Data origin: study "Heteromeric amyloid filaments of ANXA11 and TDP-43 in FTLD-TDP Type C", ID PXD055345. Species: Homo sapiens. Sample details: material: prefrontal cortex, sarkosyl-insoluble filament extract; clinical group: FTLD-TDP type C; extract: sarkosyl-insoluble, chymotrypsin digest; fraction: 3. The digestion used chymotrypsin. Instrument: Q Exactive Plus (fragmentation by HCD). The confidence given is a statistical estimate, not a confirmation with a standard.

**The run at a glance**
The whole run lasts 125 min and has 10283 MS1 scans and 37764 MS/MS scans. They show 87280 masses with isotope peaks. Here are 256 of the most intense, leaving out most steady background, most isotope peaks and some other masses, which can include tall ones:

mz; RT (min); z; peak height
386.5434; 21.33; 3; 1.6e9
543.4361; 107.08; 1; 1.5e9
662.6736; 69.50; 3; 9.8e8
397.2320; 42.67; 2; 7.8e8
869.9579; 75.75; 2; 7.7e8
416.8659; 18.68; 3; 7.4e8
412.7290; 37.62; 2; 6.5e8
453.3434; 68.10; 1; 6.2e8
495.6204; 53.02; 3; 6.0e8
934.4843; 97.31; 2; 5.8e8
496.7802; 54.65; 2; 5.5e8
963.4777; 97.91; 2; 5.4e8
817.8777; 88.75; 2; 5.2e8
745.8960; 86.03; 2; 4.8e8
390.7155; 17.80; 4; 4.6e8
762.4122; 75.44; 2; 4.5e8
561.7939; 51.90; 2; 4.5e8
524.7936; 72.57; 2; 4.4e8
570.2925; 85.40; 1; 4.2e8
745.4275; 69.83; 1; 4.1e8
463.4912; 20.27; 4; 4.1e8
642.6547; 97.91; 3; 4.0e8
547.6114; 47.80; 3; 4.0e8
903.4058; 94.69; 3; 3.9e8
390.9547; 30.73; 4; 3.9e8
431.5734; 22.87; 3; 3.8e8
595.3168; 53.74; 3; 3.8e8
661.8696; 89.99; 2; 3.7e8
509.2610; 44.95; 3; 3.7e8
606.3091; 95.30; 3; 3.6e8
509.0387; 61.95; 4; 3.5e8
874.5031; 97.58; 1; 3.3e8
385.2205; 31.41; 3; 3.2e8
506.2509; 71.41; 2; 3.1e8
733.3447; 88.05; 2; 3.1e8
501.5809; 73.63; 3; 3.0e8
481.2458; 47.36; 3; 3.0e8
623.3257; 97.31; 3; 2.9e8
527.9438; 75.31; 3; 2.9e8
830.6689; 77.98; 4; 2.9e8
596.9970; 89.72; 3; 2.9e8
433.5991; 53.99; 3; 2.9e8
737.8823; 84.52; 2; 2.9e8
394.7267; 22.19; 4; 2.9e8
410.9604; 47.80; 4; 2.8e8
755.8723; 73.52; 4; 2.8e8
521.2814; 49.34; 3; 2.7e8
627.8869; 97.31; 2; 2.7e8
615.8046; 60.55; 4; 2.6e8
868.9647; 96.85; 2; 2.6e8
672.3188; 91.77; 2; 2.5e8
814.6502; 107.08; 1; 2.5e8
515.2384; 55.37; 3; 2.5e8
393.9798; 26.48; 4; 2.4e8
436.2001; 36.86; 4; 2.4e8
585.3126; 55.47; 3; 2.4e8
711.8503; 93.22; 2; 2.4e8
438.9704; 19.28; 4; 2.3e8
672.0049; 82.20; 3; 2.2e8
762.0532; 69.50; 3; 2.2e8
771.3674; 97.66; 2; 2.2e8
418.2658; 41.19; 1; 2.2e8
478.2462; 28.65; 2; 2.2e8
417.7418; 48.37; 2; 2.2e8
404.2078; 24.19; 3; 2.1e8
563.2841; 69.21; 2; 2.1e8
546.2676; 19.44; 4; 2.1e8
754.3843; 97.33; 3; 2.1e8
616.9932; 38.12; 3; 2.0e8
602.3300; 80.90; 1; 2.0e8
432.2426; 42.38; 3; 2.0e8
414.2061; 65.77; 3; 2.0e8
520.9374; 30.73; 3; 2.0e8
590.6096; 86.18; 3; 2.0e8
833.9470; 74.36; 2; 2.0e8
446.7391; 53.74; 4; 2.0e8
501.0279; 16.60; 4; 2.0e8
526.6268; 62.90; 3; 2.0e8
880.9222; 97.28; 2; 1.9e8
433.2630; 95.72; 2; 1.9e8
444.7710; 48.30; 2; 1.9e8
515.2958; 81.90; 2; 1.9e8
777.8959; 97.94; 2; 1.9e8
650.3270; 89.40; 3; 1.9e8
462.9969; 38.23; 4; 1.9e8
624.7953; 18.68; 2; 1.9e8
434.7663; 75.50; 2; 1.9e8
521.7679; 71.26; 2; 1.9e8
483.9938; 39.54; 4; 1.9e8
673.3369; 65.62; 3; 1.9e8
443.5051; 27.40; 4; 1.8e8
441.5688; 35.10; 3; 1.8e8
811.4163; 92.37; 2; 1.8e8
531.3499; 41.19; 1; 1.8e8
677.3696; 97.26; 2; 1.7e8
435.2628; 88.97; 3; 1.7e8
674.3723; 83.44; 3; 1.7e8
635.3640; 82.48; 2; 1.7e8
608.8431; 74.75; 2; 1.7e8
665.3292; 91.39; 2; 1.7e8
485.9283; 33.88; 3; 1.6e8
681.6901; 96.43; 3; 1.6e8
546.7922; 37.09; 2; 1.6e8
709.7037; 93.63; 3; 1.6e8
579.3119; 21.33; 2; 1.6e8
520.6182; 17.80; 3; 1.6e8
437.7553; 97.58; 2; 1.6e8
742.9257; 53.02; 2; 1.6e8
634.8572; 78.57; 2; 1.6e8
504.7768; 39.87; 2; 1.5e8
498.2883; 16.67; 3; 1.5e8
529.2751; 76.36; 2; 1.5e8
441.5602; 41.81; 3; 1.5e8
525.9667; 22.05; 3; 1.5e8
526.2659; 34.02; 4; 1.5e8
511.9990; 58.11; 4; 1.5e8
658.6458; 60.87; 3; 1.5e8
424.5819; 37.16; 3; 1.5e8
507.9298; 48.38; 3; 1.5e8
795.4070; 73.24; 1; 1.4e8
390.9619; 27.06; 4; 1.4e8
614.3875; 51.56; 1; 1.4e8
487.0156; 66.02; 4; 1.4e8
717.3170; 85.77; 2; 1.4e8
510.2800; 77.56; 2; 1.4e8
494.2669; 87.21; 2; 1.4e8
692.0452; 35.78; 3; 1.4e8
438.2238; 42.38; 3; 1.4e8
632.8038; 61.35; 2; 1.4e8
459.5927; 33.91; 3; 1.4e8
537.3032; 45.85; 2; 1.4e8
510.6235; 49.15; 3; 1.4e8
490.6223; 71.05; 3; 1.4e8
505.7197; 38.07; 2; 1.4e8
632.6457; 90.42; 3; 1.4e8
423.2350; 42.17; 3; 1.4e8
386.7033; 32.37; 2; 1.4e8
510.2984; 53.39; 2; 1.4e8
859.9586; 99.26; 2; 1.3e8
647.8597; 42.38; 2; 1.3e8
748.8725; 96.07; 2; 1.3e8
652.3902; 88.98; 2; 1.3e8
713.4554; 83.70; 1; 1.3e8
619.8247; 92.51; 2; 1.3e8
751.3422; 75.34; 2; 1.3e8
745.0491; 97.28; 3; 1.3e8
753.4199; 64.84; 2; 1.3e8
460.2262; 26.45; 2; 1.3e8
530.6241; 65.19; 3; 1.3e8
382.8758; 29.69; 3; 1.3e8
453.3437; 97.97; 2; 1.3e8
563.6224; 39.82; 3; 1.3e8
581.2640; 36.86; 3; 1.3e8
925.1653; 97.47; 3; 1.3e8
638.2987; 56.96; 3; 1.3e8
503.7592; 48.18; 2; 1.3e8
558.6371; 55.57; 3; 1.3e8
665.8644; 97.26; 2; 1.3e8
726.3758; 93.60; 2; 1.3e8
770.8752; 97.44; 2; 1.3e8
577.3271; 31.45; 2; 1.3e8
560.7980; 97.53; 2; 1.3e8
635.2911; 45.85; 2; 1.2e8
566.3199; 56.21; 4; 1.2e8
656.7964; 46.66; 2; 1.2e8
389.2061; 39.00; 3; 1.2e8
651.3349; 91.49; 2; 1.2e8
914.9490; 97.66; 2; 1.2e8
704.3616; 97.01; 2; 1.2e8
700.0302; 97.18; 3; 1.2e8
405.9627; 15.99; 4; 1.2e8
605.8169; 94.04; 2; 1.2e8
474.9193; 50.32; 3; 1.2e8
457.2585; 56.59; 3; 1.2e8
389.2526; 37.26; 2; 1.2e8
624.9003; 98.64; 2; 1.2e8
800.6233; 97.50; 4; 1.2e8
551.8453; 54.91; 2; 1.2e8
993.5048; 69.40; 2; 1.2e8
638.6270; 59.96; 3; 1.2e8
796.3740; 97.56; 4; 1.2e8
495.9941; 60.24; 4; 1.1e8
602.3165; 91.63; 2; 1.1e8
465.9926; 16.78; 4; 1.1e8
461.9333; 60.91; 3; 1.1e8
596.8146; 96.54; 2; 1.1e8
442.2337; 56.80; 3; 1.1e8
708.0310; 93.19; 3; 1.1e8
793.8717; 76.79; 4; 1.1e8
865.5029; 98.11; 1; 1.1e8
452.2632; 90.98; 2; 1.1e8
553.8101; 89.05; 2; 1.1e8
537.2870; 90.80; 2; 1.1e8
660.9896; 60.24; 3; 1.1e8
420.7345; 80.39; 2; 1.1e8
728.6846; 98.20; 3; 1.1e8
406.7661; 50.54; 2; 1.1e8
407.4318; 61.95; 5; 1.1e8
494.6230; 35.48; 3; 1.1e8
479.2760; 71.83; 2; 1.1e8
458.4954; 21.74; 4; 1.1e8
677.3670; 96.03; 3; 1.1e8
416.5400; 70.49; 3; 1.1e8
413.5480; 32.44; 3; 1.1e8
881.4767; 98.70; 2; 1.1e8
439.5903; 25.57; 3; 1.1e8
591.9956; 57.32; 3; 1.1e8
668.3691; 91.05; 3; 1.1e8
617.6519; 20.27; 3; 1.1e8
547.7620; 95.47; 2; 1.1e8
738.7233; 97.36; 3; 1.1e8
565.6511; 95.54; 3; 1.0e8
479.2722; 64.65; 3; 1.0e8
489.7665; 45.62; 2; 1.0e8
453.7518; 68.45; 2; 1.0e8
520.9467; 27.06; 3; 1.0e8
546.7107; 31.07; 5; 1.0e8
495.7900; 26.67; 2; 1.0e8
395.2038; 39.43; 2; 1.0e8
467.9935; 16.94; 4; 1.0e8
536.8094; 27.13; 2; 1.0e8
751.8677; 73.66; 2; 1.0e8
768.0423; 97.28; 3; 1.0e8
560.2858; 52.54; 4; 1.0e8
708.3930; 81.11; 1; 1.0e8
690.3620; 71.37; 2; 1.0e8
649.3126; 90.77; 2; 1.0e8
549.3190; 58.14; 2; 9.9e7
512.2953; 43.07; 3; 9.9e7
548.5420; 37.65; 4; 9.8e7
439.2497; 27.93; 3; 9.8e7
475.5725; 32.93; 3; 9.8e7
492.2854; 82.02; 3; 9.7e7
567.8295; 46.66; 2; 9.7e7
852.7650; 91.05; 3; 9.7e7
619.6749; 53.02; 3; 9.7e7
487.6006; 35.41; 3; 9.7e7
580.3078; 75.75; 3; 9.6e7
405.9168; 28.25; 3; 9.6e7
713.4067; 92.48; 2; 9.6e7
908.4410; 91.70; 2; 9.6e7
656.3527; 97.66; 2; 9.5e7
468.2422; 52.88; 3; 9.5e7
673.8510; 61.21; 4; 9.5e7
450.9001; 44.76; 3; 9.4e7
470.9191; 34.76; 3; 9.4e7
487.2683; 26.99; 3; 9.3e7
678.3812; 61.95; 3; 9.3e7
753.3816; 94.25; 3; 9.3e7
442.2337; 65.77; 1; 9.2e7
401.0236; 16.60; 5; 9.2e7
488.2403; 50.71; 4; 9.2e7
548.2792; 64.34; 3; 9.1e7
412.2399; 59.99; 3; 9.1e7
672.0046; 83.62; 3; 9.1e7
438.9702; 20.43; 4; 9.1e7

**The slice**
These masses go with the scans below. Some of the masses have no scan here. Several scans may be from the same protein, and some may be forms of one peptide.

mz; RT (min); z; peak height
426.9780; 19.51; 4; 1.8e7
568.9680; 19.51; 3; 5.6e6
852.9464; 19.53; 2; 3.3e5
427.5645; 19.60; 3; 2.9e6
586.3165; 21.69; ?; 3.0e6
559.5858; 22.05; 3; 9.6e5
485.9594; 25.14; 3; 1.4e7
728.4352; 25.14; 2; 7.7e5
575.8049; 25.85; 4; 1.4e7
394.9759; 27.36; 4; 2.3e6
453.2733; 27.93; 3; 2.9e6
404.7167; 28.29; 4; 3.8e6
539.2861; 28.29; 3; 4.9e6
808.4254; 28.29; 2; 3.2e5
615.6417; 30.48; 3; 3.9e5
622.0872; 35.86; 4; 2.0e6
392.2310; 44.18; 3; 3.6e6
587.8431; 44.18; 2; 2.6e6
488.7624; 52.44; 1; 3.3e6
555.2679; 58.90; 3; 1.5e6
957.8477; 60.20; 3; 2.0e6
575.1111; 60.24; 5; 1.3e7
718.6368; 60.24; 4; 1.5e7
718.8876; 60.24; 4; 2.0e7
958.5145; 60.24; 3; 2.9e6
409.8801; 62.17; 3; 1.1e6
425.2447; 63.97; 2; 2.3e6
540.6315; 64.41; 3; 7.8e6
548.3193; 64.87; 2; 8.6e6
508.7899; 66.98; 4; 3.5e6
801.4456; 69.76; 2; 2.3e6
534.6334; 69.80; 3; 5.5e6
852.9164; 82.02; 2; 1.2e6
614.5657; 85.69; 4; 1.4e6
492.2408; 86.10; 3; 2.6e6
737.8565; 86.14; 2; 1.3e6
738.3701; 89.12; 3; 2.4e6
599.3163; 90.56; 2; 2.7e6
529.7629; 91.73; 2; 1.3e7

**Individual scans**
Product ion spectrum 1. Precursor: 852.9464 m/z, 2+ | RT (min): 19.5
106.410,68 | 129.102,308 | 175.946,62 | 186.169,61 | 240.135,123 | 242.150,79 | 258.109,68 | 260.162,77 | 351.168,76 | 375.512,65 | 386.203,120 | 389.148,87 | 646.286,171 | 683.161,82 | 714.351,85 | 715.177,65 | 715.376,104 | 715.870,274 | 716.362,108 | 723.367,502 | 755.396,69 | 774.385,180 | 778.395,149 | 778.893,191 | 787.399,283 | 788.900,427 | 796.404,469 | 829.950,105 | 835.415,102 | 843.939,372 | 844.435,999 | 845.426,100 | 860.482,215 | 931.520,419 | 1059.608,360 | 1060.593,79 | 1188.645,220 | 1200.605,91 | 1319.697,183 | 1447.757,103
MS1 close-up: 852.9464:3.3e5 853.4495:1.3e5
Proposed peptide: KEQMEKANARMKQL (0.99)
Protein: Myosin-10 (MYH10, P35580)
Peak annotations: y2 260.162; y7 860.482; y8 931.520; y9 1059.608; y10 1188.645; y11 1319.697; y12 1447.757; y13^2+ 788.900; b3 386.203; b5 646.286; b6 774.385; b7 845.426; b12^2+ 723.367; b13^2+ 787.399; y2-18 242.150; y12-18^2+ 715.376; y12-17^2+ 715.870; b2-18 240.135; b13-18^2+ 778.395; b13-17^2+ 778.893; precursor-18^2+ 843.939; precursor-17^2+ 844.435; internal EQ 258.109; internal EQM 389.148

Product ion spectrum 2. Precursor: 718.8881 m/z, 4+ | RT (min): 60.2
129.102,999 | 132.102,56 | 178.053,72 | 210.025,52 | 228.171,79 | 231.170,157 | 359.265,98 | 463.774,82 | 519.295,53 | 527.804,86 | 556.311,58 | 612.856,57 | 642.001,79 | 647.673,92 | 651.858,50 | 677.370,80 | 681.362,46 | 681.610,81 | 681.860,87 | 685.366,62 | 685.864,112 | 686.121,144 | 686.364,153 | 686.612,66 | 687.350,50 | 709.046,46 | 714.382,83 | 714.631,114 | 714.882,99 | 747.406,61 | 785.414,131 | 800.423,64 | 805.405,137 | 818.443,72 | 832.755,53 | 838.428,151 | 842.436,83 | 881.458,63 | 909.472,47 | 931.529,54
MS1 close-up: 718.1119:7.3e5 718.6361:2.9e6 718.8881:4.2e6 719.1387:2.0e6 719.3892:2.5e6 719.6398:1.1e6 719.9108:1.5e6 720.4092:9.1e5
Proposed peptide: KANLEKNKQGLETDNKELAC[Carbamidomethyl]EVKVL selected as M+1 (0.99)
Protein: Myosin-10 (MYH10, P35580)
Peak annotations: y1 132.102; y2 231.170; y3 359.265; y6 747.406; y7 818.443; y8 931.529; y11^2+ 651.858; y16^2+ 909.472; y24^4+ 686.612; b5 556.311; b8^2+ 463.774; b9^2+ 527.804; b11^2+ 612.856; b14^2+ 785.414; b15^2+ 842.436; b17^3+ 647.673; b18^3+ 685.366; b19^3+ 709.046; b21^3+ 805.405; b22^3+ 838.428; b9-17^2+ 519.295; precursor-17^4+ 714.382; internal VK 228.171; precursor-17^4+ iso1 714.631; precursor-17^4+ iso2 714.882

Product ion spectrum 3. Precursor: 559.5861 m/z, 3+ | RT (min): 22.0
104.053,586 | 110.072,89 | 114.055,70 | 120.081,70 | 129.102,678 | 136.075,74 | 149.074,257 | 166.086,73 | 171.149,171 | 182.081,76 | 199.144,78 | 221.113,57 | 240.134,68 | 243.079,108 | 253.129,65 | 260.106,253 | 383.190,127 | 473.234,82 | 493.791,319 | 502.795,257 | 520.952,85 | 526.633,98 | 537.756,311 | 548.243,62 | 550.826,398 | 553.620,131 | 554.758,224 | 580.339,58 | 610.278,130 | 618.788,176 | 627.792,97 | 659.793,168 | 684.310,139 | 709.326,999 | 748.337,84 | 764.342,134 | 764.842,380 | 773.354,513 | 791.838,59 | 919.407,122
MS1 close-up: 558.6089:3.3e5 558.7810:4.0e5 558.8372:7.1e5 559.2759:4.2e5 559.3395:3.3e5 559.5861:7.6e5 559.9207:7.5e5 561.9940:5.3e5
Proposed peptide: MQVEDERRHADQY (0.99)
Protein: Myosin-10 (MYH10, P35580)
Peak annotations: y1 182.081; y7^2+ 473.234; y8^2+ 537.756; y10^2+ 659.793; y11^2+ 709.326; y12^2+ 773.354; b2 260.106; b11^2+ 684.310; b12^2+ 748.337; y12-18^2+ 764.342; y12-17^2+ 764.842; b2-17 243.079; immonium M 104.053; immonium H 110.072; immonium Y 136.075

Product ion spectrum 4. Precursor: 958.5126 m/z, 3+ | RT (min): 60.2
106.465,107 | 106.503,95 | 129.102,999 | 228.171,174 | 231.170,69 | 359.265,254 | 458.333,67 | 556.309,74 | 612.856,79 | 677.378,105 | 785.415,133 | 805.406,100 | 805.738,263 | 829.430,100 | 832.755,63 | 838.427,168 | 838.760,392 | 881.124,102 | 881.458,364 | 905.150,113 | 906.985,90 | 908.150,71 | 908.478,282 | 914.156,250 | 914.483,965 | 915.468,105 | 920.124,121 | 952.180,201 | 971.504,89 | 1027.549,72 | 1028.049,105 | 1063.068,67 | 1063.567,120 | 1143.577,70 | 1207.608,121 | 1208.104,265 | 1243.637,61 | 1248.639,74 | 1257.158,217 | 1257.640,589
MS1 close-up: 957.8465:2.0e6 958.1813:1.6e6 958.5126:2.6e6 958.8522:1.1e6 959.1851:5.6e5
Proposed peptide: KANLEKNKQGLETDNKELAC[Carbamidomethyl]EVKVL selected as M+2 (0.75); alternatively KANLEKNKQGLETDN[Deamidated]KELAC[Carbamidomethyl]EVKVL selected as M+1 (0.15)
The extra dalton could be deamidation or an isotope peak.
Protein: Myosin-10 (MYH10, P35580)
Peak annotations, assuming the first: y2 231.170; y3 359.265; y4 458.333; b5 556.309; b11^2+ 612.856; b12^2+ 677.378; b14^2+ 785.415; b18^2+ 1027.549; b19^2+ 1063.068; b21^2+ 1207.608; b18^2+ iso1 1028.049; b19^2+ iso1 1063.567; b21^2+ iso1 1208.104

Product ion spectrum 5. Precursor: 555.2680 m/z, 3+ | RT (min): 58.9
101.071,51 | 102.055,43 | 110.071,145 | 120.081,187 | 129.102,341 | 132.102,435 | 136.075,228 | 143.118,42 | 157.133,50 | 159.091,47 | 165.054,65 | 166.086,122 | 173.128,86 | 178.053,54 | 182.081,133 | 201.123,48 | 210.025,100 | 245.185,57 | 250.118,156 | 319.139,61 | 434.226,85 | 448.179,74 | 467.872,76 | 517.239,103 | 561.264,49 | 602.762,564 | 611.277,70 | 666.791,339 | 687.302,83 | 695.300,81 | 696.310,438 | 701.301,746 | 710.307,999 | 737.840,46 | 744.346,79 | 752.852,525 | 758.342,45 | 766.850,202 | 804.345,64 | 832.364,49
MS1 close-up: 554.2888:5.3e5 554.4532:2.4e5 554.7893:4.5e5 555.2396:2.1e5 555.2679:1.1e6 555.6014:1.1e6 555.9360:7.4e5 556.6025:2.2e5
Proposed peptide: RC[Carbamidomethyl]MLQDREDQSIL (0.99)
Protein: Myosin-10 (MYH10, P35580)
Peak annotations: y1 132.102; y2 245.185; b3 448.179; b4 561.264; b6 804.345; b9^2+ 602.762; b10^2+ 666.791; b11^2+ 710.307; b12^2+ 766.850; b11-18^2+ 701.301; b12-17^2+ 758.342; internal SI-28 173.128; internal SI 201.123; immonium Q 101.071; immonium E 102.055

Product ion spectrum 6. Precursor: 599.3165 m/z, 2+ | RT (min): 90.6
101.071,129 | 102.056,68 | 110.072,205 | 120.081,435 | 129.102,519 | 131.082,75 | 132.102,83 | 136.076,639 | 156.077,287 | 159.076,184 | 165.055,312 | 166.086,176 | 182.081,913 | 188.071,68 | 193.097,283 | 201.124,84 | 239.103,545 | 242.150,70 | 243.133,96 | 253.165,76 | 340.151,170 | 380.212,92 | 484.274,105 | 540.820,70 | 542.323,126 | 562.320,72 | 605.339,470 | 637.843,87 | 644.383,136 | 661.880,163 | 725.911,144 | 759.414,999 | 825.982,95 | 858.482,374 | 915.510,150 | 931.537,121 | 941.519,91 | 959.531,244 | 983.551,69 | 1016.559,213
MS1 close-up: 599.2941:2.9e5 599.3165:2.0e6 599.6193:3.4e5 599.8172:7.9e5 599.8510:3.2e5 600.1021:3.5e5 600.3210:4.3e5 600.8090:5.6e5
Proposed peptide: IRINFDVTGY (0.99)
Protein: Myosin-10 (MYH10, P35580) (or a close relative)
Peak annotations: y1 182.081; y2 239.103; y3 340.151; b5 644.383; b6 759.414; b6^2+ 380.212; b7 858.482; b8 959.531; b9 1016.559; b2-17 253.165; b8-18 941.519; a8 931.537; internal TG-28 131.082; internal TG 159.076; internal VT 201.124; immonium F 120.081; immonium Y 136.076

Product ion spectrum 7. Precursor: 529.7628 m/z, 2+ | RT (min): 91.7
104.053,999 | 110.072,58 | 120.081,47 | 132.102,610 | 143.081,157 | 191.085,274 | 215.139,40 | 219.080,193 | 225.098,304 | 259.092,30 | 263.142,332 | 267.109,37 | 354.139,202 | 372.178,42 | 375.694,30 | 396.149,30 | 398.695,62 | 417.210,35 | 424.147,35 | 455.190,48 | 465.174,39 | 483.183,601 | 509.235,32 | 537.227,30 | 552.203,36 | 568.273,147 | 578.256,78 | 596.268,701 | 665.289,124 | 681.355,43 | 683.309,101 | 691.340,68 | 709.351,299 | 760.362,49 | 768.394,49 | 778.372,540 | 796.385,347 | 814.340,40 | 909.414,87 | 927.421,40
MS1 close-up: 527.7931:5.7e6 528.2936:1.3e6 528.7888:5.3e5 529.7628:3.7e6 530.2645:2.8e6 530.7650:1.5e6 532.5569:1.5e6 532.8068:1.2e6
Proposed peptide: SHEEILSML (0.70); alternatively SHEEIISML (0.25)
These differ only by I and L, which have the same mass.
Protein: Myosin-10 (MYH10, P35580) (or a close relative)
Peak annotations, assuming the first: y1 132.102; y2 263.142; b2 225.098; b3 354.139; b4 483.183; b5 596.268; b6 709.351; b7 796.385; b7^2+ 398.695; b8 927.421; b4-18 465.174; b5-18 578.256; b6-18 691.340; b7-18 778.372; b8-18 909.414; a4 455.190; a5 568.273; a6 681.355; internal SM-28 191.085; internal SM 219.080; internal EE 259.092; internal HE 267.109; internal EEI 372.178; internal HEE 396.149; internal HEEI 509.235; immonium M 104.053; immonium H 110.072

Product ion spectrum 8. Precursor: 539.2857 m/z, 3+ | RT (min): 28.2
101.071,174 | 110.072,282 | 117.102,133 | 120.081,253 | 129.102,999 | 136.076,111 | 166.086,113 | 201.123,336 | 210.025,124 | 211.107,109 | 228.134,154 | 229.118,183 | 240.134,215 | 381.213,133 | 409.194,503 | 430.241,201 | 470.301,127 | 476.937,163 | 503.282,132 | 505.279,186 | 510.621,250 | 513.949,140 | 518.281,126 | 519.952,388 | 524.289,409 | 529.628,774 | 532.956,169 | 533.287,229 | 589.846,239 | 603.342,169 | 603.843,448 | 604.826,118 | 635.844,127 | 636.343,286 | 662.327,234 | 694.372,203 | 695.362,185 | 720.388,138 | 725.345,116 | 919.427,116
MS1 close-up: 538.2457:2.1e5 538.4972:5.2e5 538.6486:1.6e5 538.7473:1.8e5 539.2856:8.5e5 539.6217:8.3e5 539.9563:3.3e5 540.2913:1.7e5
Proposed peptide: VEKLVQEQGSHSKF (0.99)
Protein: Myosin-10 (MYH10, P35580)
Peak annotations: y1 166.086; y3 381.213; y6 662.327; y8 919.427; y12^2+ 694.372; b2 229.118; b4 470.301; b2-18 211.107; a2 201.123; precursor-18^3+ 533.287; immonium Q 101.071; immonium H 110.072; immonium F 120.081

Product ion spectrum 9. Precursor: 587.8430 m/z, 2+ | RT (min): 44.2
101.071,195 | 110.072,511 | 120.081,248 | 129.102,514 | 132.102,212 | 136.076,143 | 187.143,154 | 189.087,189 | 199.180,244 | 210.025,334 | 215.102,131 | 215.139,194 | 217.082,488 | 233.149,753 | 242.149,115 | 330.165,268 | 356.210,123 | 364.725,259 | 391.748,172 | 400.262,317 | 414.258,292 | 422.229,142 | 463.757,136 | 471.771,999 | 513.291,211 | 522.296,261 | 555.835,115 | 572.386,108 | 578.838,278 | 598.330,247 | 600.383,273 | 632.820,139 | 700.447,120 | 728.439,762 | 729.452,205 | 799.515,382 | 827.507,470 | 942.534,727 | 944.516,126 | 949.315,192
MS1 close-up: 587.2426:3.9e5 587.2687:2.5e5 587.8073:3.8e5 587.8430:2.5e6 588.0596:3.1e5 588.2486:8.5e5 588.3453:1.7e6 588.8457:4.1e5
Proposed peptide: RKTTLQVDTL (0.99)
Protein: Myosin-10 (MYH10, P35580)
Peak annotations: y1 132.102; y2 233.149; b5 600.383; b6 728.439; b6^2+ 364.725; b7 827.507; b7^2+ 414.258; b8 942.534; b8^2+ 471.771; b9^2+ 522.296; y2-18 215.139; y3-18 330.165; b6-17^2+ 356.210; b9-18^2+ 513.291; a5 572.386; a6 700.447; a7 799.515; precursor-18^2+ 578.838; internal DT-28 189.087; internal VD 215.102; internal DT 217.082; internal LQ 242.149; immonium Q 101.071

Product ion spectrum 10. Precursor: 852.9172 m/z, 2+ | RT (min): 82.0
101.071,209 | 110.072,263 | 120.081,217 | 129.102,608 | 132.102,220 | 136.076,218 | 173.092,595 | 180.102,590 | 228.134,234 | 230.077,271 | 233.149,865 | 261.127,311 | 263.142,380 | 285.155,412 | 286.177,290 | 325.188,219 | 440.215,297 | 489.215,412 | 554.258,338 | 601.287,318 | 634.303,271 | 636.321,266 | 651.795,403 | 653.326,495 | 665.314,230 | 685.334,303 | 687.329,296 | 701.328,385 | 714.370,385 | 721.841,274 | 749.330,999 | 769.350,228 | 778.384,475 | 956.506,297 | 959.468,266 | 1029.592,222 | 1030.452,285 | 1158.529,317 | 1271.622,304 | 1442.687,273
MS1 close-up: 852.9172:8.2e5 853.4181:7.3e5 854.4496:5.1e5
Proposed peptide: LM[Oxidation]KNMDPLNDNVATL (0.90); alternatively LMKNM[Oxidation]DPLNDNVATL (0.05)
The site of the modification is ambiguous.
Protein: Myosin-10 (MYH10, P35580)
Peak annotations, assuming the first: y1 132.102; y2 233.149; y9 956.506; b2 261.127; b5 634.303; b6 749.330; b8 959.468; b11^2+ 651.795; b12^2+ 701.328; y3-18 286.177; b6-64 685.334; internal NVA 285.155; internal PLN 325.188; internal DPLN 440.215; internal KNMD 489.215; internal PLNDN 554.258; internal PLNDNV 653.326

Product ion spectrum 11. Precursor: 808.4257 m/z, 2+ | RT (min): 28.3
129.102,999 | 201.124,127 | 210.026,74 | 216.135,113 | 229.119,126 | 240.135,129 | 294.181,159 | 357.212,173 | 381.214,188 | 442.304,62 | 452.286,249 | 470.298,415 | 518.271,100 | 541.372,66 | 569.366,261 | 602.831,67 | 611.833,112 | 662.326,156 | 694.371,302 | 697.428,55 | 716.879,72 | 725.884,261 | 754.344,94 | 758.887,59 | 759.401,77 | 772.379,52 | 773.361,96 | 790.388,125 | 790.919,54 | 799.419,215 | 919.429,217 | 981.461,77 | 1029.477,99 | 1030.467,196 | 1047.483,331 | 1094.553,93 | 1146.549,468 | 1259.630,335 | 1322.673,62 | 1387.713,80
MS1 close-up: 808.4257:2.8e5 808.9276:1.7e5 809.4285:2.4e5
The same neutral mass as scan 8, at another charge and at about the same time. Recurring here: that scan's b2, b4, y3, y6, y8 and y12^2+.
Proposed peptide: VEKLVQEQGSHSKF (0.99)
Protein: Myosin-10 (MYH10, P35580)
Peak annotations: y2 294.181; y3 381.214; y4 518.271; y6 662.326; y7 790.388; y8 919.429; y9 1047.483; y10 1146.549; y11 1259.630; y12 1387.713; y12^2+ 694.371; y13^2+ 758.887; b2 229.119; b3 357.212; b4 470.298; b5 569.366; b6 697.428; b12 1322.673; b13^2+ 725.884; y7-18 772.379; y7-17 773.361; y9-18 1029.477; y9-17 1030.467; b4-18 452.286; b13-18^2+ 716.879; a2 201.124; a4 442.304; a5 541.372; precursor-18^2+ 799.419; internal SK 216.135

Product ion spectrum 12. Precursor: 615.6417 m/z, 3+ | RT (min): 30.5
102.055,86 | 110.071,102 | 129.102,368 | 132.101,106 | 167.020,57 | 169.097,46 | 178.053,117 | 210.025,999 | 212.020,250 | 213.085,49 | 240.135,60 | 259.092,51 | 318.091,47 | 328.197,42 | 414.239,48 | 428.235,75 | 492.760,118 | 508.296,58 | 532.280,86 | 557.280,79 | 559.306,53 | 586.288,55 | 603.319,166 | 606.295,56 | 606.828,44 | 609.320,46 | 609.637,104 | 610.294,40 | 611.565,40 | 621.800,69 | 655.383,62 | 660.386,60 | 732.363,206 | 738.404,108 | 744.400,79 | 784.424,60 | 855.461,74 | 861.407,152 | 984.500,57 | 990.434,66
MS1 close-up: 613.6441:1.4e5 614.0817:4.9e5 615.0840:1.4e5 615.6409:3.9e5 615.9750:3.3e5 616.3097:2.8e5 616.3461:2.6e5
Proposed peptide: KRQLEEAEEEASRAQA (0.75); alternatively KRQLEEAEEEATRANA (0.15)
Different peptides fit this precursor.
Peak annotations, assuming the first: y5 532.280; y6 603.319; y7 732.363; y8 861.407; y9 990.434; b5 655.383; b5^2+ 328.197; b6 784.424; b7 855.461; b7^2+ 428.235; b8 984.500; b8^2+ 492.760; b9^2+ 557.280; b10^2+ 621.800; y6-17 586.288; precursor-18^3+ 609.637; immonium E 102.055

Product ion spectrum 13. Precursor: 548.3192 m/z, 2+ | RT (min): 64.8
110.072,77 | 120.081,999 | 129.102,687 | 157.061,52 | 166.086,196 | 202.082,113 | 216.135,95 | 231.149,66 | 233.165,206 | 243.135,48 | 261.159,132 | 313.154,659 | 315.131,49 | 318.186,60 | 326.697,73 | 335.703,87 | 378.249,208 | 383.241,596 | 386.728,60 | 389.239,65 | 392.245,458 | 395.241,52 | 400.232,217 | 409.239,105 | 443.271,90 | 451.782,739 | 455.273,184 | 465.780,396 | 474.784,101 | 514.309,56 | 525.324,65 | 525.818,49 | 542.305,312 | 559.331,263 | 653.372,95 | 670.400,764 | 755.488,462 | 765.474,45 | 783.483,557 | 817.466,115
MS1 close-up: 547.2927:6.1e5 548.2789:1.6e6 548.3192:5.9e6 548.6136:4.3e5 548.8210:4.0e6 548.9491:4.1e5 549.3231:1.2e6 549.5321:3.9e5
Proposed peptide: RIGQSKIFF (0.99)
Protein: Myosin-10 (MYH10, P35580) (or a close relative)
Peak annotations: y1 166.086; y2 313.154; b4 455.273; b5 542.305; b6 670.400; b6^2+ 335.703; b7 783.483; b7^2+ 392.245; b8^2+ 465.780; b6-17 653.372; b6-18^2+ 326.697; b7-18 765.474; b7-18^2+ 383.241; a5 514.309; a7 755.488; internal SK 216.135; internal IF-28 233.165; internal IF 261.159; immonium F 120.081

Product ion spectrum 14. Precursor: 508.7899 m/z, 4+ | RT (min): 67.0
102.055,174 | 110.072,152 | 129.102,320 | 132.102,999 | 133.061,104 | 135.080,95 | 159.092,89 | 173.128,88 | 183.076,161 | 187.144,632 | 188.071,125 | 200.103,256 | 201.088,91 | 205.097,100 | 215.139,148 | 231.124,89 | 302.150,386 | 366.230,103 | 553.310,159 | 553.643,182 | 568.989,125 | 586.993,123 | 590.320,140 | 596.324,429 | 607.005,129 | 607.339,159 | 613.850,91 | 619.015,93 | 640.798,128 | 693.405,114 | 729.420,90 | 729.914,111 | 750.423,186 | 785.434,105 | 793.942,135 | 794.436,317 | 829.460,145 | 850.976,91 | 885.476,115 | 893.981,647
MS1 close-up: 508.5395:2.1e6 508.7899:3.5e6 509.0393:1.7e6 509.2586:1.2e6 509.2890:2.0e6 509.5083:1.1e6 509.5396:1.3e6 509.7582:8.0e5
Proposed peptide: AQSKESEKKLKSLEAEIL selected as M+1 (0.90)
Protein: Myosin-10 (MYH10, P35580)
Peak annotations: y1 132.102; b2 200.103; b13^2+ 729.420; b14^2+ 793.942; b15^2+ 829.460; b15^3+ 553.310; b16^2+ 893.981; b16^3+ 596.324; b2-17 183.076; b14-17^2+ 785.434; internal EA 201.088; immonium E 102.055; b15^3+ iso1 553.643

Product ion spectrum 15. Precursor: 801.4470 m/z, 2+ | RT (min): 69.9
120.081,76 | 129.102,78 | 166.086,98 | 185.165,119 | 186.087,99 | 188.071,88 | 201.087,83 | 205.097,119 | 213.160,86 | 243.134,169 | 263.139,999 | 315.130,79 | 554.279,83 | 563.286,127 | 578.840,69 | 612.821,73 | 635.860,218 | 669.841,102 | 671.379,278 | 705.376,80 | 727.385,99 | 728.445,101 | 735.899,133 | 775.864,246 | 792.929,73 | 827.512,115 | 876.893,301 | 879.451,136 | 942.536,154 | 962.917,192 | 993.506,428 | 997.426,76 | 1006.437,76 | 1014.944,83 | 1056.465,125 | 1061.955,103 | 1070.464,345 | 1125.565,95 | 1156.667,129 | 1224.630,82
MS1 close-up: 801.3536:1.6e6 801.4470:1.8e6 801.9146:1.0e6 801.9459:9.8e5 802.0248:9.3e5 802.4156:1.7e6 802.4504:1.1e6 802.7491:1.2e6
Relative to scan 9, this peptide measures about 427.21 Da heavier. Recurring here: that scan's b6, b7 and b8. Moved by the same mass, divided by the ion's charge: scan 9's b9^2+ to 735.899 (b13^2+ here).
Proposed peptide: RKTTLQVDTLNAEL (0.99)
Protein: Myosin-10 (MYH10, P35580)
Peak annotations: b6 728.445; b7 827.512; b8 942.536; b10 1156.667; b10^2+ 578.840; b11^2+ 635.860; b12^2+ 671.379; b13^2+ 735.899; y2-18 243.134; b13-17^2+ 727.385; precursor-17^2+ 792.929; internal NAE 315.130

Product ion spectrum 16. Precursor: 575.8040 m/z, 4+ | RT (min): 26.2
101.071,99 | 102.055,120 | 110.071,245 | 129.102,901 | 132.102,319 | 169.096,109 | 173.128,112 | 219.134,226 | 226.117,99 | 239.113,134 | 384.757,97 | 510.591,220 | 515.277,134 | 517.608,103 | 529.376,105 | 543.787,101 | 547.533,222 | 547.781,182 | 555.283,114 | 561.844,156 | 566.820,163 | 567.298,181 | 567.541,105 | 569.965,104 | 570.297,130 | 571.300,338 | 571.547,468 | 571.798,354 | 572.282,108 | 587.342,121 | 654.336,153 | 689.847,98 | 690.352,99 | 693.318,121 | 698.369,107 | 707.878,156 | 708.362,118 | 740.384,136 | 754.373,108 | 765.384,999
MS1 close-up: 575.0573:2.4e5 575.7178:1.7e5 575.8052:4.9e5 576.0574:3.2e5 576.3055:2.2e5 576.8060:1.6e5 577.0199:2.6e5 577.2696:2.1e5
Proposed peptide: ERDLQTRDEQNEEKKRLL (0.60)
Protein: Myosin-10 (MYH10, P35580), if the peptide is right
Peak annotations: y1 132.102; y4 529.376; b9^2+ 572.282; b11^2+ 693.318; y6-18^2+ 384.757; a1 102.055; precursor-18^4+ 571.300; precursor-17^4+ 571.547; immonium Q 101.071; precursor-17^4+ iso1 571.798

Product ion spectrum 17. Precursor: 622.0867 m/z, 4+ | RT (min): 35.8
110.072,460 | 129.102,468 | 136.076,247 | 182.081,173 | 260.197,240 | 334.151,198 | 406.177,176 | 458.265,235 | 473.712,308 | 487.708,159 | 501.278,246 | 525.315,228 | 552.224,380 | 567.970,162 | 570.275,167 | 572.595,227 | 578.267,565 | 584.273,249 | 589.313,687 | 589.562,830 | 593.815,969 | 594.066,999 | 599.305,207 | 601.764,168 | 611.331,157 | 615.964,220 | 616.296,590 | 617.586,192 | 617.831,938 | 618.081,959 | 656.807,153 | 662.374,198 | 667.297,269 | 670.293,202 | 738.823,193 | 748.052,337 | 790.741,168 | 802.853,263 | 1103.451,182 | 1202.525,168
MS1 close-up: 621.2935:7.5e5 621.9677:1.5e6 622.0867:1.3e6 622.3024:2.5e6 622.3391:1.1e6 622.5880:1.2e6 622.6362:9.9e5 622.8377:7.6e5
Proposed peptide: KRQLEEAEEEATRANASRRKL (0.60)
Protein: Myosin-10 (MYH10, P35580), if the peptide is right
Peak annotations: y2 260.197; y12^3+ 458.265; y13^3+ 501.278; y15^3+ 567.970; precursor-18^4+ 617.586; precursor-17^4+ 617.831; precursor-17^4+ iso1 618.081

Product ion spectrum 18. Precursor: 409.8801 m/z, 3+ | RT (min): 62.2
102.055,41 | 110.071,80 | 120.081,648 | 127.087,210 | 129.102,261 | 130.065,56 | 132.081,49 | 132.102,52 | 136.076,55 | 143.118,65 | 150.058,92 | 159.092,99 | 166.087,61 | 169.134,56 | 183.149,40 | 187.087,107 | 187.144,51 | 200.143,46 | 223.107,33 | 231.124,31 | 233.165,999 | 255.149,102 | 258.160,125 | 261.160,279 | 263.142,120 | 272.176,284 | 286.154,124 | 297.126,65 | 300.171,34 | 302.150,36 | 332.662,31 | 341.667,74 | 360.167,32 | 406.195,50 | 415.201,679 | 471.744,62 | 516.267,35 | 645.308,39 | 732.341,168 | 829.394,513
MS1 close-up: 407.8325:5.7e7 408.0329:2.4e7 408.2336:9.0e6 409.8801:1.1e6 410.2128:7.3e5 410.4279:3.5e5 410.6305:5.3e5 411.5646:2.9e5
Proposed peptide: VWIPSERHGF (0.99)
Protein: Myosin-10 (MYH10, P35580)
Peak annotations: y1 166.087; y2 223.107; y3 360.167; y4 516.267; y5 645.308; y6 732.341; y7 829.394; y7^2+ 415.201; y8^2+ 471.744; b2 286.154; y7-18^2+ 406.195; a2 258.160; internal WI-28 272.176; internal WI 300.171; immonium E 102.055; immonium H 110.071; immonium F 120.081; immonium W 159.092

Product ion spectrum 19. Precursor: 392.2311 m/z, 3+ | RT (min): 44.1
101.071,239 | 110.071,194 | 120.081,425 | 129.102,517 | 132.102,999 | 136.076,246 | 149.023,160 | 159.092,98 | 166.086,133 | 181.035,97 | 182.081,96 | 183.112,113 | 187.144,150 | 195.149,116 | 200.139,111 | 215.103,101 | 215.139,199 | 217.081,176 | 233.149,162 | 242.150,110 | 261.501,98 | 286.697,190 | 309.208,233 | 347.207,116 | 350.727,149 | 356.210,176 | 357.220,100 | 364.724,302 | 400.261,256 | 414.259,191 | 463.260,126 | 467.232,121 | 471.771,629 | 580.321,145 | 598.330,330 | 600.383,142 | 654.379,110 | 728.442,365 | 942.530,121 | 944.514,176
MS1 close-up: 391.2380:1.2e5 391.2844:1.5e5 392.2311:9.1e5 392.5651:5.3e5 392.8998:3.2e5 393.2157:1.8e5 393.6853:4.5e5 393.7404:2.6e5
Same neutral mass as scan 9, at another charge and at about the same time. Shared peaks include that scan's b5, b6, b6^2+, b7^2+, b8, b8^2+, y1 and y2.
Proposed peptide: RKTTLQVDTL (0.99)
Protein: Myosin-10 (MYH10, P35580)
Peak annotations: y1 132.102; y2 233.149; b5 600.383; b6 728.442; b6^2+ 364.724; b7^2+ 414.259; b8 942.530; b8^2+ 471.771; y2-18 215.139; b6-17^2+ 356.210; b8-17^2+ 463.260; internal VD 215.103; internal DT 217.081; internal LQ 242.150; immonium Q 101.071

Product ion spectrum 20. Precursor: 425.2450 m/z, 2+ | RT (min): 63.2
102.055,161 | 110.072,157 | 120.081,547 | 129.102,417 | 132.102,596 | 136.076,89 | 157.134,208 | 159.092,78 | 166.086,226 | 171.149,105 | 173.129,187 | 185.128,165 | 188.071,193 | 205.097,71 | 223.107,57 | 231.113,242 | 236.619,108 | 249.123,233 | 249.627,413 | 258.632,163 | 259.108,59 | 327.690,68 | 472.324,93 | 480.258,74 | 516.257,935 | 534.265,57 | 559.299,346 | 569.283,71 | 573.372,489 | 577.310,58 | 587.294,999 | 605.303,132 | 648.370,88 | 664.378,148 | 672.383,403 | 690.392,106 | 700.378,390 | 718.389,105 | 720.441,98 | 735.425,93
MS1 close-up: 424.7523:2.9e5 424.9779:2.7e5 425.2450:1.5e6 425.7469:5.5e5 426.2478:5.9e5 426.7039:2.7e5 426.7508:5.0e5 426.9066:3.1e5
Proposed peptide: EFTRAIL (0.99)
Protein: Myosin-10 (MYH10, P35580)
Peak annotations: y1 132.102; y4 472.324; y5 573.372; y6 720.441; b4 534.265; b5 605.303; b6 718.389; b2-18 259.108; b4-18 516.257; b4-18^2+ 258.632; b5-18 587.294; b6-18 700.378; a1 102.055; a2 249.123; a5 577.310; a6 690.392; internal AI-28 157.134; internal AI 185.128; immonium F 120.081

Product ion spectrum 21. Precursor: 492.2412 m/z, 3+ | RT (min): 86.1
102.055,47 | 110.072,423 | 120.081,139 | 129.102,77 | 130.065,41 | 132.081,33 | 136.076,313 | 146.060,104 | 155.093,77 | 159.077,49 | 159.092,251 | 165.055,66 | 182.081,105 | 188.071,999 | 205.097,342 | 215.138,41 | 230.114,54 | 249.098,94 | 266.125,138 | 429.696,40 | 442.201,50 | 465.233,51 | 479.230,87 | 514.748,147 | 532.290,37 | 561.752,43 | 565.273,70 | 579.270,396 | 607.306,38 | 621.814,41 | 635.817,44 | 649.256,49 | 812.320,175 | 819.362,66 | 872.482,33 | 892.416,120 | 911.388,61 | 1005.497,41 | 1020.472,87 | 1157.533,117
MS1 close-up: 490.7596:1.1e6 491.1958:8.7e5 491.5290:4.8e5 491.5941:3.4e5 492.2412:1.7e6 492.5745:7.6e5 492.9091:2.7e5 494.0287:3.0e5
Proposed peptide: HQSSDRFVAELW (0.99)
Protein: Myosin-10 (MYH10, P35580)
Peak annotations: y1 205.097; b2 266.125; b7^2+ 429.696; b8^2+ 479.230; b9^2+ 514.748; b10 1157.533; b10^2+ 579.270; b11^2+ 635.817; b2-17 249.098; immonium E 102.055; immonium H 110.072; immonium F 120.081; immonium W 159.092

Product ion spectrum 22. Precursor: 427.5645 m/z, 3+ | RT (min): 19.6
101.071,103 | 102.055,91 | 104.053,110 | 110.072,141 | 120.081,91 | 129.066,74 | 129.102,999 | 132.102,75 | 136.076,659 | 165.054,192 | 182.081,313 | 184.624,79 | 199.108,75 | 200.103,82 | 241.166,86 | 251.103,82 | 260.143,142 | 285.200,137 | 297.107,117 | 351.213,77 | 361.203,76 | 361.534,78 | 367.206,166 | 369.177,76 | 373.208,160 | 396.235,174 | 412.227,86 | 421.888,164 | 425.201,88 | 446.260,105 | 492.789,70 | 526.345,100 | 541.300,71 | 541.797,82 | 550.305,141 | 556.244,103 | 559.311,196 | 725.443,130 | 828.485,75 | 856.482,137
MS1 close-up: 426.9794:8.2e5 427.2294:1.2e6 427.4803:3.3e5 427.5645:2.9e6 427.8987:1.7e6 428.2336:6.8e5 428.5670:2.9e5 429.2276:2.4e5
Proposed peptide: RKLQAQMKDY (0.99)
Protein: Myosin-10 (MYH10, P35580)
Peak annotations: y1 182.081; y2 297.107; y3 425.201; y4 556.244; b2 285.200; b4 526.345; b6 725.443; b7 856.482; b8^2+ 492.789; b9^2+ 550.305; b9-18^2+ 541.300; b9-17^2+ 541.797; a7 828.485; precursor-17^3+ 421.888; internal QA 200.103; internal MK 260.143; immonium Q 101.071; immonium M 104.053; immonium Y 136.076

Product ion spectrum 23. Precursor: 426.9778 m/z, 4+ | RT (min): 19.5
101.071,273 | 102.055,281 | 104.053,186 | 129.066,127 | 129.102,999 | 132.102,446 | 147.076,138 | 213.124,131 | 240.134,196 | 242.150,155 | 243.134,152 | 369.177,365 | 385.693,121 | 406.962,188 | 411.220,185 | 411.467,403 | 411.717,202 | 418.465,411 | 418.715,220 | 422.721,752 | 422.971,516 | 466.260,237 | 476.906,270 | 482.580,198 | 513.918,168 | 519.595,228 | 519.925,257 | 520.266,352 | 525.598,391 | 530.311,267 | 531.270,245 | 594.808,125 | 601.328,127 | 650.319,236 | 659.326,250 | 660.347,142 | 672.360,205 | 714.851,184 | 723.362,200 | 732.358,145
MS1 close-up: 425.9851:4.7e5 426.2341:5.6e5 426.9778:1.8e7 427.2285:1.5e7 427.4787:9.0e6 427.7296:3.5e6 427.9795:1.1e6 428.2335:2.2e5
Proposed peptide: KEQMEKANARMKQL (0.90)
Protein: Myosin-10 (MYH10, P35580)
Peak annotations: y1 132.102; y8^2+ 466.260; y9^2+ 530.311; y11^2+ 660.347; b11^2+ 659.326; b12^2+ 723.362; b12^3+ 482.580; y2-18 242.150; y2-17 243.134; b2-18 240.134; b3-17 369.177; b11-18^2+ 650.319; b12-17^2+ 714.851; precursor-17^4+ 422.721; immonium Q 101.071; immonium E 102.055; immonium M 104.053; precursor-17^4+ iso1 422.971

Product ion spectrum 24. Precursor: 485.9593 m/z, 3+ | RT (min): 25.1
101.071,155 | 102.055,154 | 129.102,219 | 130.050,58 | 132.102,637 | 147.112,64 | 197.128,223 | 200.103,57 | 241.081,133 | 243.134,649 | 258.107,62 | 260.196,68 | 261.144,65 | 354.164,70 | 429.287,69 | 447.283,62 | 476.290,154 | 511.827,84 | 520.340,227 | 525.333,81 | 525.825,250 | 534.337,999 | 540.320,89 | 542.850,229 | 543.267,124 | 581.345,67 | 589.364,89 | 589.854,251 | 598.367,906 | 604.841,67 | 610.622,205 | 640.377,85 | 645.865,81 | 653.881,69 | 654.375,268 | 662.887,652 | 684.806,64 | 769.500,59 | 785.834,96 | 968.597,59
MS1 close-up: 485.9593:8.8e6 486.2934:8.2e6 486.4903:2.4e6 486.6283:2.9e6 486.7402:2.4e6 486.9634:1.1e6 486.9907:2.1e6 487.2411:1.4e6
Proposed peptide: KRKKLDAQVQEL (0.90)
Protein: Myosin-10 (MYH10, P35580)
Peak annotations: y1 132.102; y2 261.144; b6 769.500; b8 968.597; b9^2+ 534.337; b10^2+ 598.367; b11^2+ 662.887; y2-18 243.134; b8-17^2+ 476.290; b9-18^2+ 525.333; b9-17^2+ 525.825; b10-18^2+ 589.364; b10-17^2+ 589.854; b11-18^2+ 653.881; b11-17^2+ 654.375; internal AQ 200.103; internal QE 258.107; immonium Q 101.071; immonium E 102.055

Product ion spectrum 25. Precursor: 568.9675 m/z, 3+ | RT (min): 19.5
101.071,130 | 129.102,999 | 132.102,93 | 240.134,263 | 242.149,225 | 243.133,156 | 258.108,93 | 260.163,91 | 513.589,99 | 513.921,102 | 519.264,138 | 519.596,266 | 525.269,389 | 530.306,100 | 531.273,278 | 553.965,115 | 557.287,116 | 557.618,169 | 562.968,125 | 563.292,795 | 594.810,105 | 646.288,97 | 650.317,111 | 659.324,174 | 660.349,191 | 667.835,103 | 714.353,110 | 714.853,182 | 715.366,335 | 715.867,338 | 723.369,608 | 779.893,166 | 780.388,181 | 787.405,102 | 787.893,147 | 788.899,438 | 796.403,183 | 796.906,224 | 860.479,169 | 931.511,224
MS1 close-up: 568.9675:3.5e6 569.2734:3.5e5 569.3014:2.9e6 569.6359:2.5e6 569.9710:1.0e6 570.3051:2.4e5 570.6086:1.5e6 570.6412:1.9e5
The same neutral mass as scan 23, at another charge and at about the same time. Recurring here: that scan's b11^2+, b12^2+, y1, y9^2+ and y11^2+.
Proposed peptide: KEQMEKANARMKQL (0.99)
Protein: Myosin-10 (MYH10, P35580)
Peak annotations: y1 132.102; y2 260.163; y7 860.479; y8 931.511; y9^2+ 530.306; y11^2+ 660.349; y13^2+ 788.899; b5 646.288; b11^2+ 659.324; b12^2+ 723.369; b13^2+ 787.405; y2-18 242.149; y2-17 243.133; y12-18^2+ 715.366; y12-17^2+ 715.867; y13-18^2+ 779.893; y13-17^2+ 780.388; b2-18 240.134; b11-18^2+ 650.317; b12-17^2+ 714.853; precursor-18^3+ 562.968; precursor-17^3+ 563.292; internal EQ 258.108; immonium Q 101.071

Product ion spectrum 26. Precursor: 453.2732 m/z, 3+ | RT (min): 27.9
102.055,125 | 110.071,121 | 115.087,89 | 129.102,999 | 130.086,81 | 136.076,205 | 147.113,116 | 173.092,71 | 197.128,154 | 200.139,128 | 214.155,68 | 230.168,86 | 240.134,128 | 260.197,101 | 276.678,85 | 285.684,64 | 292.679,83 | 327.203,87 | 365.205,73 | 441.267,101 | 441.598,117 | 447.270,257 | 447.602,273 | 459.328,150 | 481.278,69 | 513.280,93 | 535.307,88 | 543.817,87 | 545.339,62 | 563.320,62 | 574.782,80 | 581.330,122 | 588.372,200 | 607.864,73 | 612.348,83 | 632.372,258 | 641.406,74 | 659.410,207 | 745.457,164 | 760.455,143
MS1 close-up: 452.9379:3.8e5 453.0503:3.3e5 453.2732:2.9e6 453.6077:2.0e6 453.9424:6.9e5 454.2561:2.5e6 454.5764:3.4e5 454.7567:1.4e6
Proposed peptide: QLEKVTAEAKIK (0.99)
Protein: Myosin-10 (MYH10, P35580) (or a close relative)
Peak annotations: y1 147.113; y2 260.197; y4 459.328; y4^2+ 230.168; y5 588.372; y6 659.410; y7 760.455; y1-18 129.102; y1-17 130.086; y5-18^2+ 285.684; b4-18 481.278; b5-17 581.330; a2 214.155; precursor-18^3+ 447.270; precursor-17^3+ 447.602; immonium E 102.055

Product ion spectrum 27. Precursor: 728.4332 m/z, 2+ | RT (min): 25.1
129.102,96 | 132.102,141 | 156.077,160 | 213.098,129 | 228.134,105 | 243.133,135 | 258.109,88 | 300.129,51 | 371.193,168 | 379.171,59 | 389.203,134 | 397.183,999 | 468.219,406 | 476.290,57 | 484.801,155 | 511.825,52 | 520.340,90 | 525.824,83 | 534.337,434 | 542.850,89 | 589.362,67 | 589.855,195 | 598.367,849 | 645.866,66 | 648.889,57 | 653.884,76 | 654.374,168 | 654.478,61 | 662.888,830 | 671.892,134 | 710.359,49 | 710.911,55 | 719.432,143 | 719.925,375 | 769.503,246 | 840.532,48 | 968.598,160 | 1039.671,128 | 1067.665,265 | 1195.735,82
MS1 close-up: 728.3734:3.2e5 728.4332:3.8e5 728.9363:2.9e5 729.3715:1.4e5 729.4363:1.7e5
The same neutral mass as scan 24, at another charge and at about the same time. Recurring here: scan 24's b6, b8, b9^2+, b10^2+, b11^2+ and y1.
Proposed peptide: KRKKLDAQVQEL (0.99)
Protein: Myosin-10 (MYH10, P35580)
Peak annotations: y1 132.102; y3 389.203; b5 654.478; b6 769.503; b7 840.532; b8 968.598; b8^2+ 484.801; b9 1067.665; b9^2+ 534.337; b10 1195.735; b10^2+ 598.367; b11^2+ 662.888; y2-18 243.133; y3-18 371.193; b8-17^2+ 476.290; b9-17^2+ 525.824; b10-18^2+ 589.362; b10-17^2+ 589.855; b11-18^2+ 653.884; b11-17^2+ 654.374; a9 1039.671; precursor-18^2+ 719.432; precursor-17^2+ 719.925; internal QV 228.134; internal QE 258.109

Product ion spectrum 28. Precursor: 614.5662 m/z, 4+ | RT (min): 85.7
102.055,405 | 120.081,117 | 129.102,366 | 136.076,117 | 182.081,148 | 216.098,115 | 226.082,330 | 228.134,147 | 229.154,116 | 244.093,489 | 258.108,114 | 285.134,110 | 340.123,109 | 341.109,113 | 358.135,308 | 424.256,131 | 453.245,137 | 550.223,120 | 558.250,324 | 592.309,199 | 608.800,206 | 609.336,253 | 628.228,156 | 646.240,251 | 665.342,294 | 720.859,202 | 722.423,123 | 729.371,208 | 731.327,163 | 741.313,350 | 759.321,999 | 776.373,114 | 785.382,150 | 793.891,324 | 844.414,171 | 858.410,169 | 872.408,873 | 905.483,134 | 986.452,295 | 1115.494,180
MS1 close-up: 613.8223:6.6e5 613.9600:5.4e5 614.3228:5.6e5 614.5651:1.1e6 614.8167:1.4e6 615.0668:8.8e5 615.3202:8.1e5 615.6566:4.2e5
Proposed peptide: EAKIGQLEEQLEQEAKERAAAN (0.60)
Protein: Myosin-10 (MYH10, P35580), if the peptide is right
Peak annotations: y11^2+ 608.800; y12^2+ 665.342; y13^2+ 729.371; y14^2+ 793.891; y15^2+ 858.410; y3-17 258.108; y13-17^2+ 720.859; y14-17^2+ 785.382; b4-18 424.256; b6-18 609.336; b7-18 722.423; a1 102.055

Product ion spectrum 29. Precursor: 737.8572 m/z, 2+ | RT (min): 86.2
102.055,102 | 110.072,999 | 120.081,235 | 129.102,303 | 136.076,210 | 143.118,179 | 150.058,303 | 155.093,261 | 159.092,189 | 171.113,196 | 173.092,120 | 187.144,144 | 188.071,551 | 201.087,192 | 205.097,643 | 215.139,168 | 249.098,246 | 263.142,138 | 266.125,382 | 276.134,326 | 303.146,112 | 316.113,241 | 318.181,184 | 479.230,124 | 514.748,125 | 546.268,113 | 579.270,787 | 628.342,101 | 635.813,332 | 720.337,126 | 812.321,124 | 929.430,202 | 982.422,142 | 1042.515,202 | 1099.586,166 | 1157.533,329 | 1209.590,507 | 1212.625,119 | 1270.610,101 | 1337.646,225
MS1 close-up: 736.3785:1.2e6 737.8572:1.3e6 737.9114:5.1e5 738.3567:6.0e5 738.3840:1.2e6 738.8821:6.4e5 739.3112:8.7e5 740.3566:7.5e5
Same neutral mass as scan 21, at another charge and at about the same time. Shared peaks include that scan's b2, b8^2+, b9^2+, b10, b10^2+, b11^2+ and y1.
Proposed peptide: HQSSDRFVAELW (0.99)
Protein: Myosin-10 (MYH10, P35580)
Peak annotations: y1 205.097; y2 318.181; y10 1209.590; y11 1337.646; b2 266.125; b8^2+ 479.230; b9^2+ 514.748; b10 1157.533; b10^2+ 579.270; b11 1270.610; b11^2+ 635.813; b2-17 249.098; internal VA-28 143.118; internal VA 171.113; internal AE-28 173.092; internal AE 201.087; immonium E 102.055; immonium H 110.072; immonium F 120.081; immonium W 159.092

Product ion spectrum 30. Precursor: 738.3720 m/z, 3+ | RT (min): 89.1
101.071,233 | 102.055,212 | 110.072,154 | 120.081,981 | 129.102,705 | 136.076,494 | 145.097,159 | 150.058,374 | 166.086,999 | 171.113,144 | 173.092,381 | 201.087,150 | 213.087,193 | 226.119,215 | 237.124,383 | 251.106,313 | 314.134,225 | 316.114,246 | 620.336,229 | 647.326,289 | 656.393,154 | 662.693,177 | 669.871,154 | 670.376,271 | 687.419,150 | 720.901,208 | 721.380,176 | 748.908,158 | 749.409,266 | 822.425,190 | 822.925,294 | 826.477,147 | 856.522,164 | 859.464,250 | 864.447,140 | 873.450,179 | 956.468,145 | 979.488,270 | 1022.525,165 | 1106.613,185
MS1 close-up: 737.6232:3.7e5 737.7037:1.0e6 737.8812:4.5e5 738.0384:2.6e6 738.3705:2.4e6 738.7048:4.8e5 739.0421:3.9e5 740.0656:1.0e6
Proposed peptide: KDVDRIVGLDQVTGM[Oxidation]TETAF selected as M+2 (0.90)
Protein: Myosin-10 (MYH10, P35580)
Peak annotations: y1 166.086; y2 237.124; b7 826.477; b11^2+ 620.336; b12^2+ 669.871; b14^2+ 748.908; b15^2+ 822.425; b2-18 226.119; b18-17^2+ 979.488; immonium Q 101.071; immonium E 102.055; immonium F 120.081; b12^2+ iso1 670.376; b14^2+ iso1 749.409; b15^2+ iso1 822.925

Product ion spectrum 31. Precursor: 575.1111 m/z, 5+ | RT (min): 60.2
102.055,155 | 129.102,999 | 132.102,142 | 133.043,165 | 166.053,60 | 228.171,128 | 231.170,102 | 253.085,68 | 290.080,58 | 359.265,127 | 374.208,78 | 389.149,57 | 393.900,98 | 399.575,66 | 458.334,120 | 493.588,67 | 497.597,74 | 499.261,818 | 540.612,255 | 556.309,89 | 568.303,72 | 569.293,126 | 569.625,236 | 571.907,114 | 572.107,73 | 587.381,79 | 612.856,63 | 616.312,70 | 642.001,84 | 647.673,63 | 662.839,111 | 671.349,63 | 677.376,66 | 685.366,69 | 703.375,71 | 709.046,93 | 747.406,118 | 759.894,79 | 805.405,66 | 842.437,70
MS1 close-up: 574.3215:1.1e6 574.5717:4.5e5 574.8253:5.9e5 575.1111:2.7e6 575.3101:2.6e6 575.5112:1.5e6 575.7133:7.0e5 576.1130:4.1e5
Proposed peptide: KANLEKNKQGLETDNKELAC[Carbamidomethyl]EVKVL (0.99)
Protein: Myosin-10 (MYH10, P35580)
Peak annotations: y1 132.102; y2 231.170; y3 359.265; y4 458.334; y5 587.381; y6 747.406; y6^2+ 374.208; y13^2+ 759.894; b5 556.309; b11^2+ 612.856; b12^2+ 677.376; b15^2+ 842.437; b17^3+ 647.673; b18^3+ 685.366; b19^3+ 709.046; b21^3+ 805.405; internal C[Carbamidomethyl]EV 389.149; immonium E 102.055; immonium C(cam) 133.043

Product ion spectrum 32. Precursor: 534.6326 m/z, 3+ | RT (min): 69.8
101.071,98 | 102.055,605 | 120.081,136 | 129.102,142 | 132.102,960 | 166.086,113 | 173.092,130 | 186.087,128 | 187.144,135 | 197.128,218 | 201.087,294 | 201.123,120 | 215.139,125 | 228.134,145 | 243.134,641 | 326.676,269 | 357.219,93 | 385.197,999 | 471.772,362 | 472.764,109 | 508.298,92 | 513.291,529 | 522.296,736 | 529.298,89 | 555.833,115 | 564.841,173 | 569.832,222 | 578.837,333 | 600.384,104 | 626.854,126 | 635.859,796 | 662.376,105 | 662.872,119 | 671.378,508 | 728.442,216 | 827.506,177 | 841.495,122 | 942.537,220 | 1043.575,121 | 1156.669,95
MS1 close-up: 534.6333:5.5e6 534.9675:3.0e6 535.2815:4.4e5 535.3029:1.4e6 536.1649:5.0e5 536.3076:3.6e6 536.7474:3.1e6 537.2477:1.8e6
Same neutral mass as scan 15, in a different charge state and at about the same time. Recurring here: that scan's b6, b7, b8, b10, b10^2+, b11^2+ and b12^2+.
Proposed peptide: RKTTLQVDTLNAEL (0.99)
Protein: Myosin-10 (MYH10, P35580)
Peak annotations: y1 132.102; b5 600.384; b6 728.442; b7 827.506; b8 942.537; b8^2+ 471.772; b9 1043.575; b9^2+ 522.296; b10 1156.669; b10^2+ 578.837; b11^2+ 635.859; b12^2+ 671.378; y2-18 243.134; b9-18^2+ 513.291; b10-18^2+ 569.832; b11-18^2+ 626.854; b12-18^2+ 662.376; internal AE-28 173.092; internal NA 186.087; internal TL-28 187.144; internal TL-18 197.128; internal AE 201.087; internal TL 215.139; internal QV 228.134; immonium Q 101.071; immonium E 102.055; b12-18^2+ iso1 662.872

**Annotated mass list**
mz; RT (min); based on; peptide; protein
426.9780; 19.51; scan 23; KEQMEKANARMKQL; MYH10
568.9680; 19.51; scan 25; KEQMEKANARMKQL; MYH10
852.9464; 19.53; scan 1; KEQMEKANARMKQL; MYH10
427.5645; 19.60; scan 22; RKLQAQMKDY; MYH10
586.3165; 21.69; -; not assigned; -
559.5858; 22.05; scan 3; MQVEDERRHADQY; MYH10
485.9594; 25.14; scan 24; KRKKLDAQVQEL; MYH10
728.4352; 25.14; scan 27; KRKKLDAQVQEL; MYH10
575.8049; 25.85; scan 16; ERDLQTRDEQNEEKKRLL (uncertain); MYH10, if the peptide is right
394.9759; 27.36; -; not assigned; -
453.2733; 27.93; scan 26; QLEKVTAEAKIK; MYH10 (or a close relative)
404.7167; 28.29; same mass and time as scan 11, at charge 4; VEKLVQEQGSHSKF; MYH10
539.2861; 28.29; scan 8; VEKLVQEQGSHSKF; MYH10
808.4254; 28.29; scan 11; VEKLVQEQGSHSKF; MYH10
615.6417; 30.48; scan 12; KRQLEEAEEEASRAQA (uncertain); -
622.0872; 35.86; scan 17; KRQLEEAEEEATRANASRRKL (uncertain); MYH10, if the peptide is right
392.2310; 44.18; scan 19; RKTTLQVDTL; MYH10
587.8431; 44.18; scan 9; RKTTLQVDTL; MYH10
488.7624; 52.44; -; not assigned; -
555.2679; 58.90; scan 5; RC[Carbamidomethyl]MLQDREDQSIL; MYH10
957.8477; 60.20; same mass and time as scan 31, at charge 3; KANLEKNKQGLETDNKELAC[Carbamidomethyl]EVKVL; MYH10
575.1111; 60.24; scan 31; KANLEKNKQGLETDNKELAC[Carbamidomethyl]EVKVL; MYH10
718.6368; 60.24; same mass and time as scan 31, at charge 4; KANLEKNKQGLETDNKELAC[Carbamidomethyl]EVKVL; MYH10
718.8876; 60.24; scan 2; KANLEKNKQGLETDNKELAC[Carbamidomethyl]EVKVL selected as M+1; MYH10
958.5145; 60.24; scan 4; KANLEKNKQGLETDNKELAC[Carbamidomethyl]EVKVL selected as M+2 (uncertain); MYH10
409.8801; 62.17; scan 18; VWIPSERHGF; MYH10
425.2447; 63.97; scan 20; EFTRAIL; MYH10
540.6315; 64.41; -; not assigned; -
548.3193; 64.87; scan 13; RIGQSKIFF; MYH10 (or a close relative)
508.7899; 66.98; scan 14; AQSKESEKKLKSLEAEIL selected as M+1; MYH10
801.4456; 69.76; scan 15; RKTTLQVDTLNAEL; MYH10
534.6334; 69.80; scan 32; RKTTLQVDTLNAEL; MYH10
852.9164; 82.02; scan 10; LM[Oxidation]KNMDPLNDNVATL (site uncertain); MYH10
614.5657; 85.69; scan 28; EAKIGQLEEQLEQEAKERAAAN (uncertain); MYH10, if the peptide is right
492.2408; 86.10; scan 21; HQSSDRFVAELW; MYH10
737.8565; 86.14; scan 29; HQSSDRFVAELW; MYH10
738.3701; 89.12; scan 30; KDVDRIVGLDQVTGM[Oxidation]TETAF selected as M+2; MYH10
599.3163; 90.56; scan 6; IRINFDVTGY; MYH10 (or a close relative)
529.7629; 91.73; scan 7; SHEEILSML (I or L uncertain); MYH10 (or a close relative)

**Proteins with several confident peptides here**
- Scans 1, 2, 3, 4, 5, 6, 7, 8, 9, 10, 11, 13, 14, 15, 18, 19, 20, 21, 22, 23, 24, 25, 26, 27, 29, 30, 31 and 32: 19 peptides of Myosin-10 (MYH10, P35580). These scans cover residues 36-45, 163-175, 246-255, 339-347, 391-397, 550-563, 592-606, 608-639, 762-770, 970-981, 1219-1243, 1253-1264, 1648-1657, 1673-1690, 1760-1773 and 1856-1882 of its 1976 residues. 4 of the peptides could also come from a close relative. Scans 16, 17 and 28 may belong here too.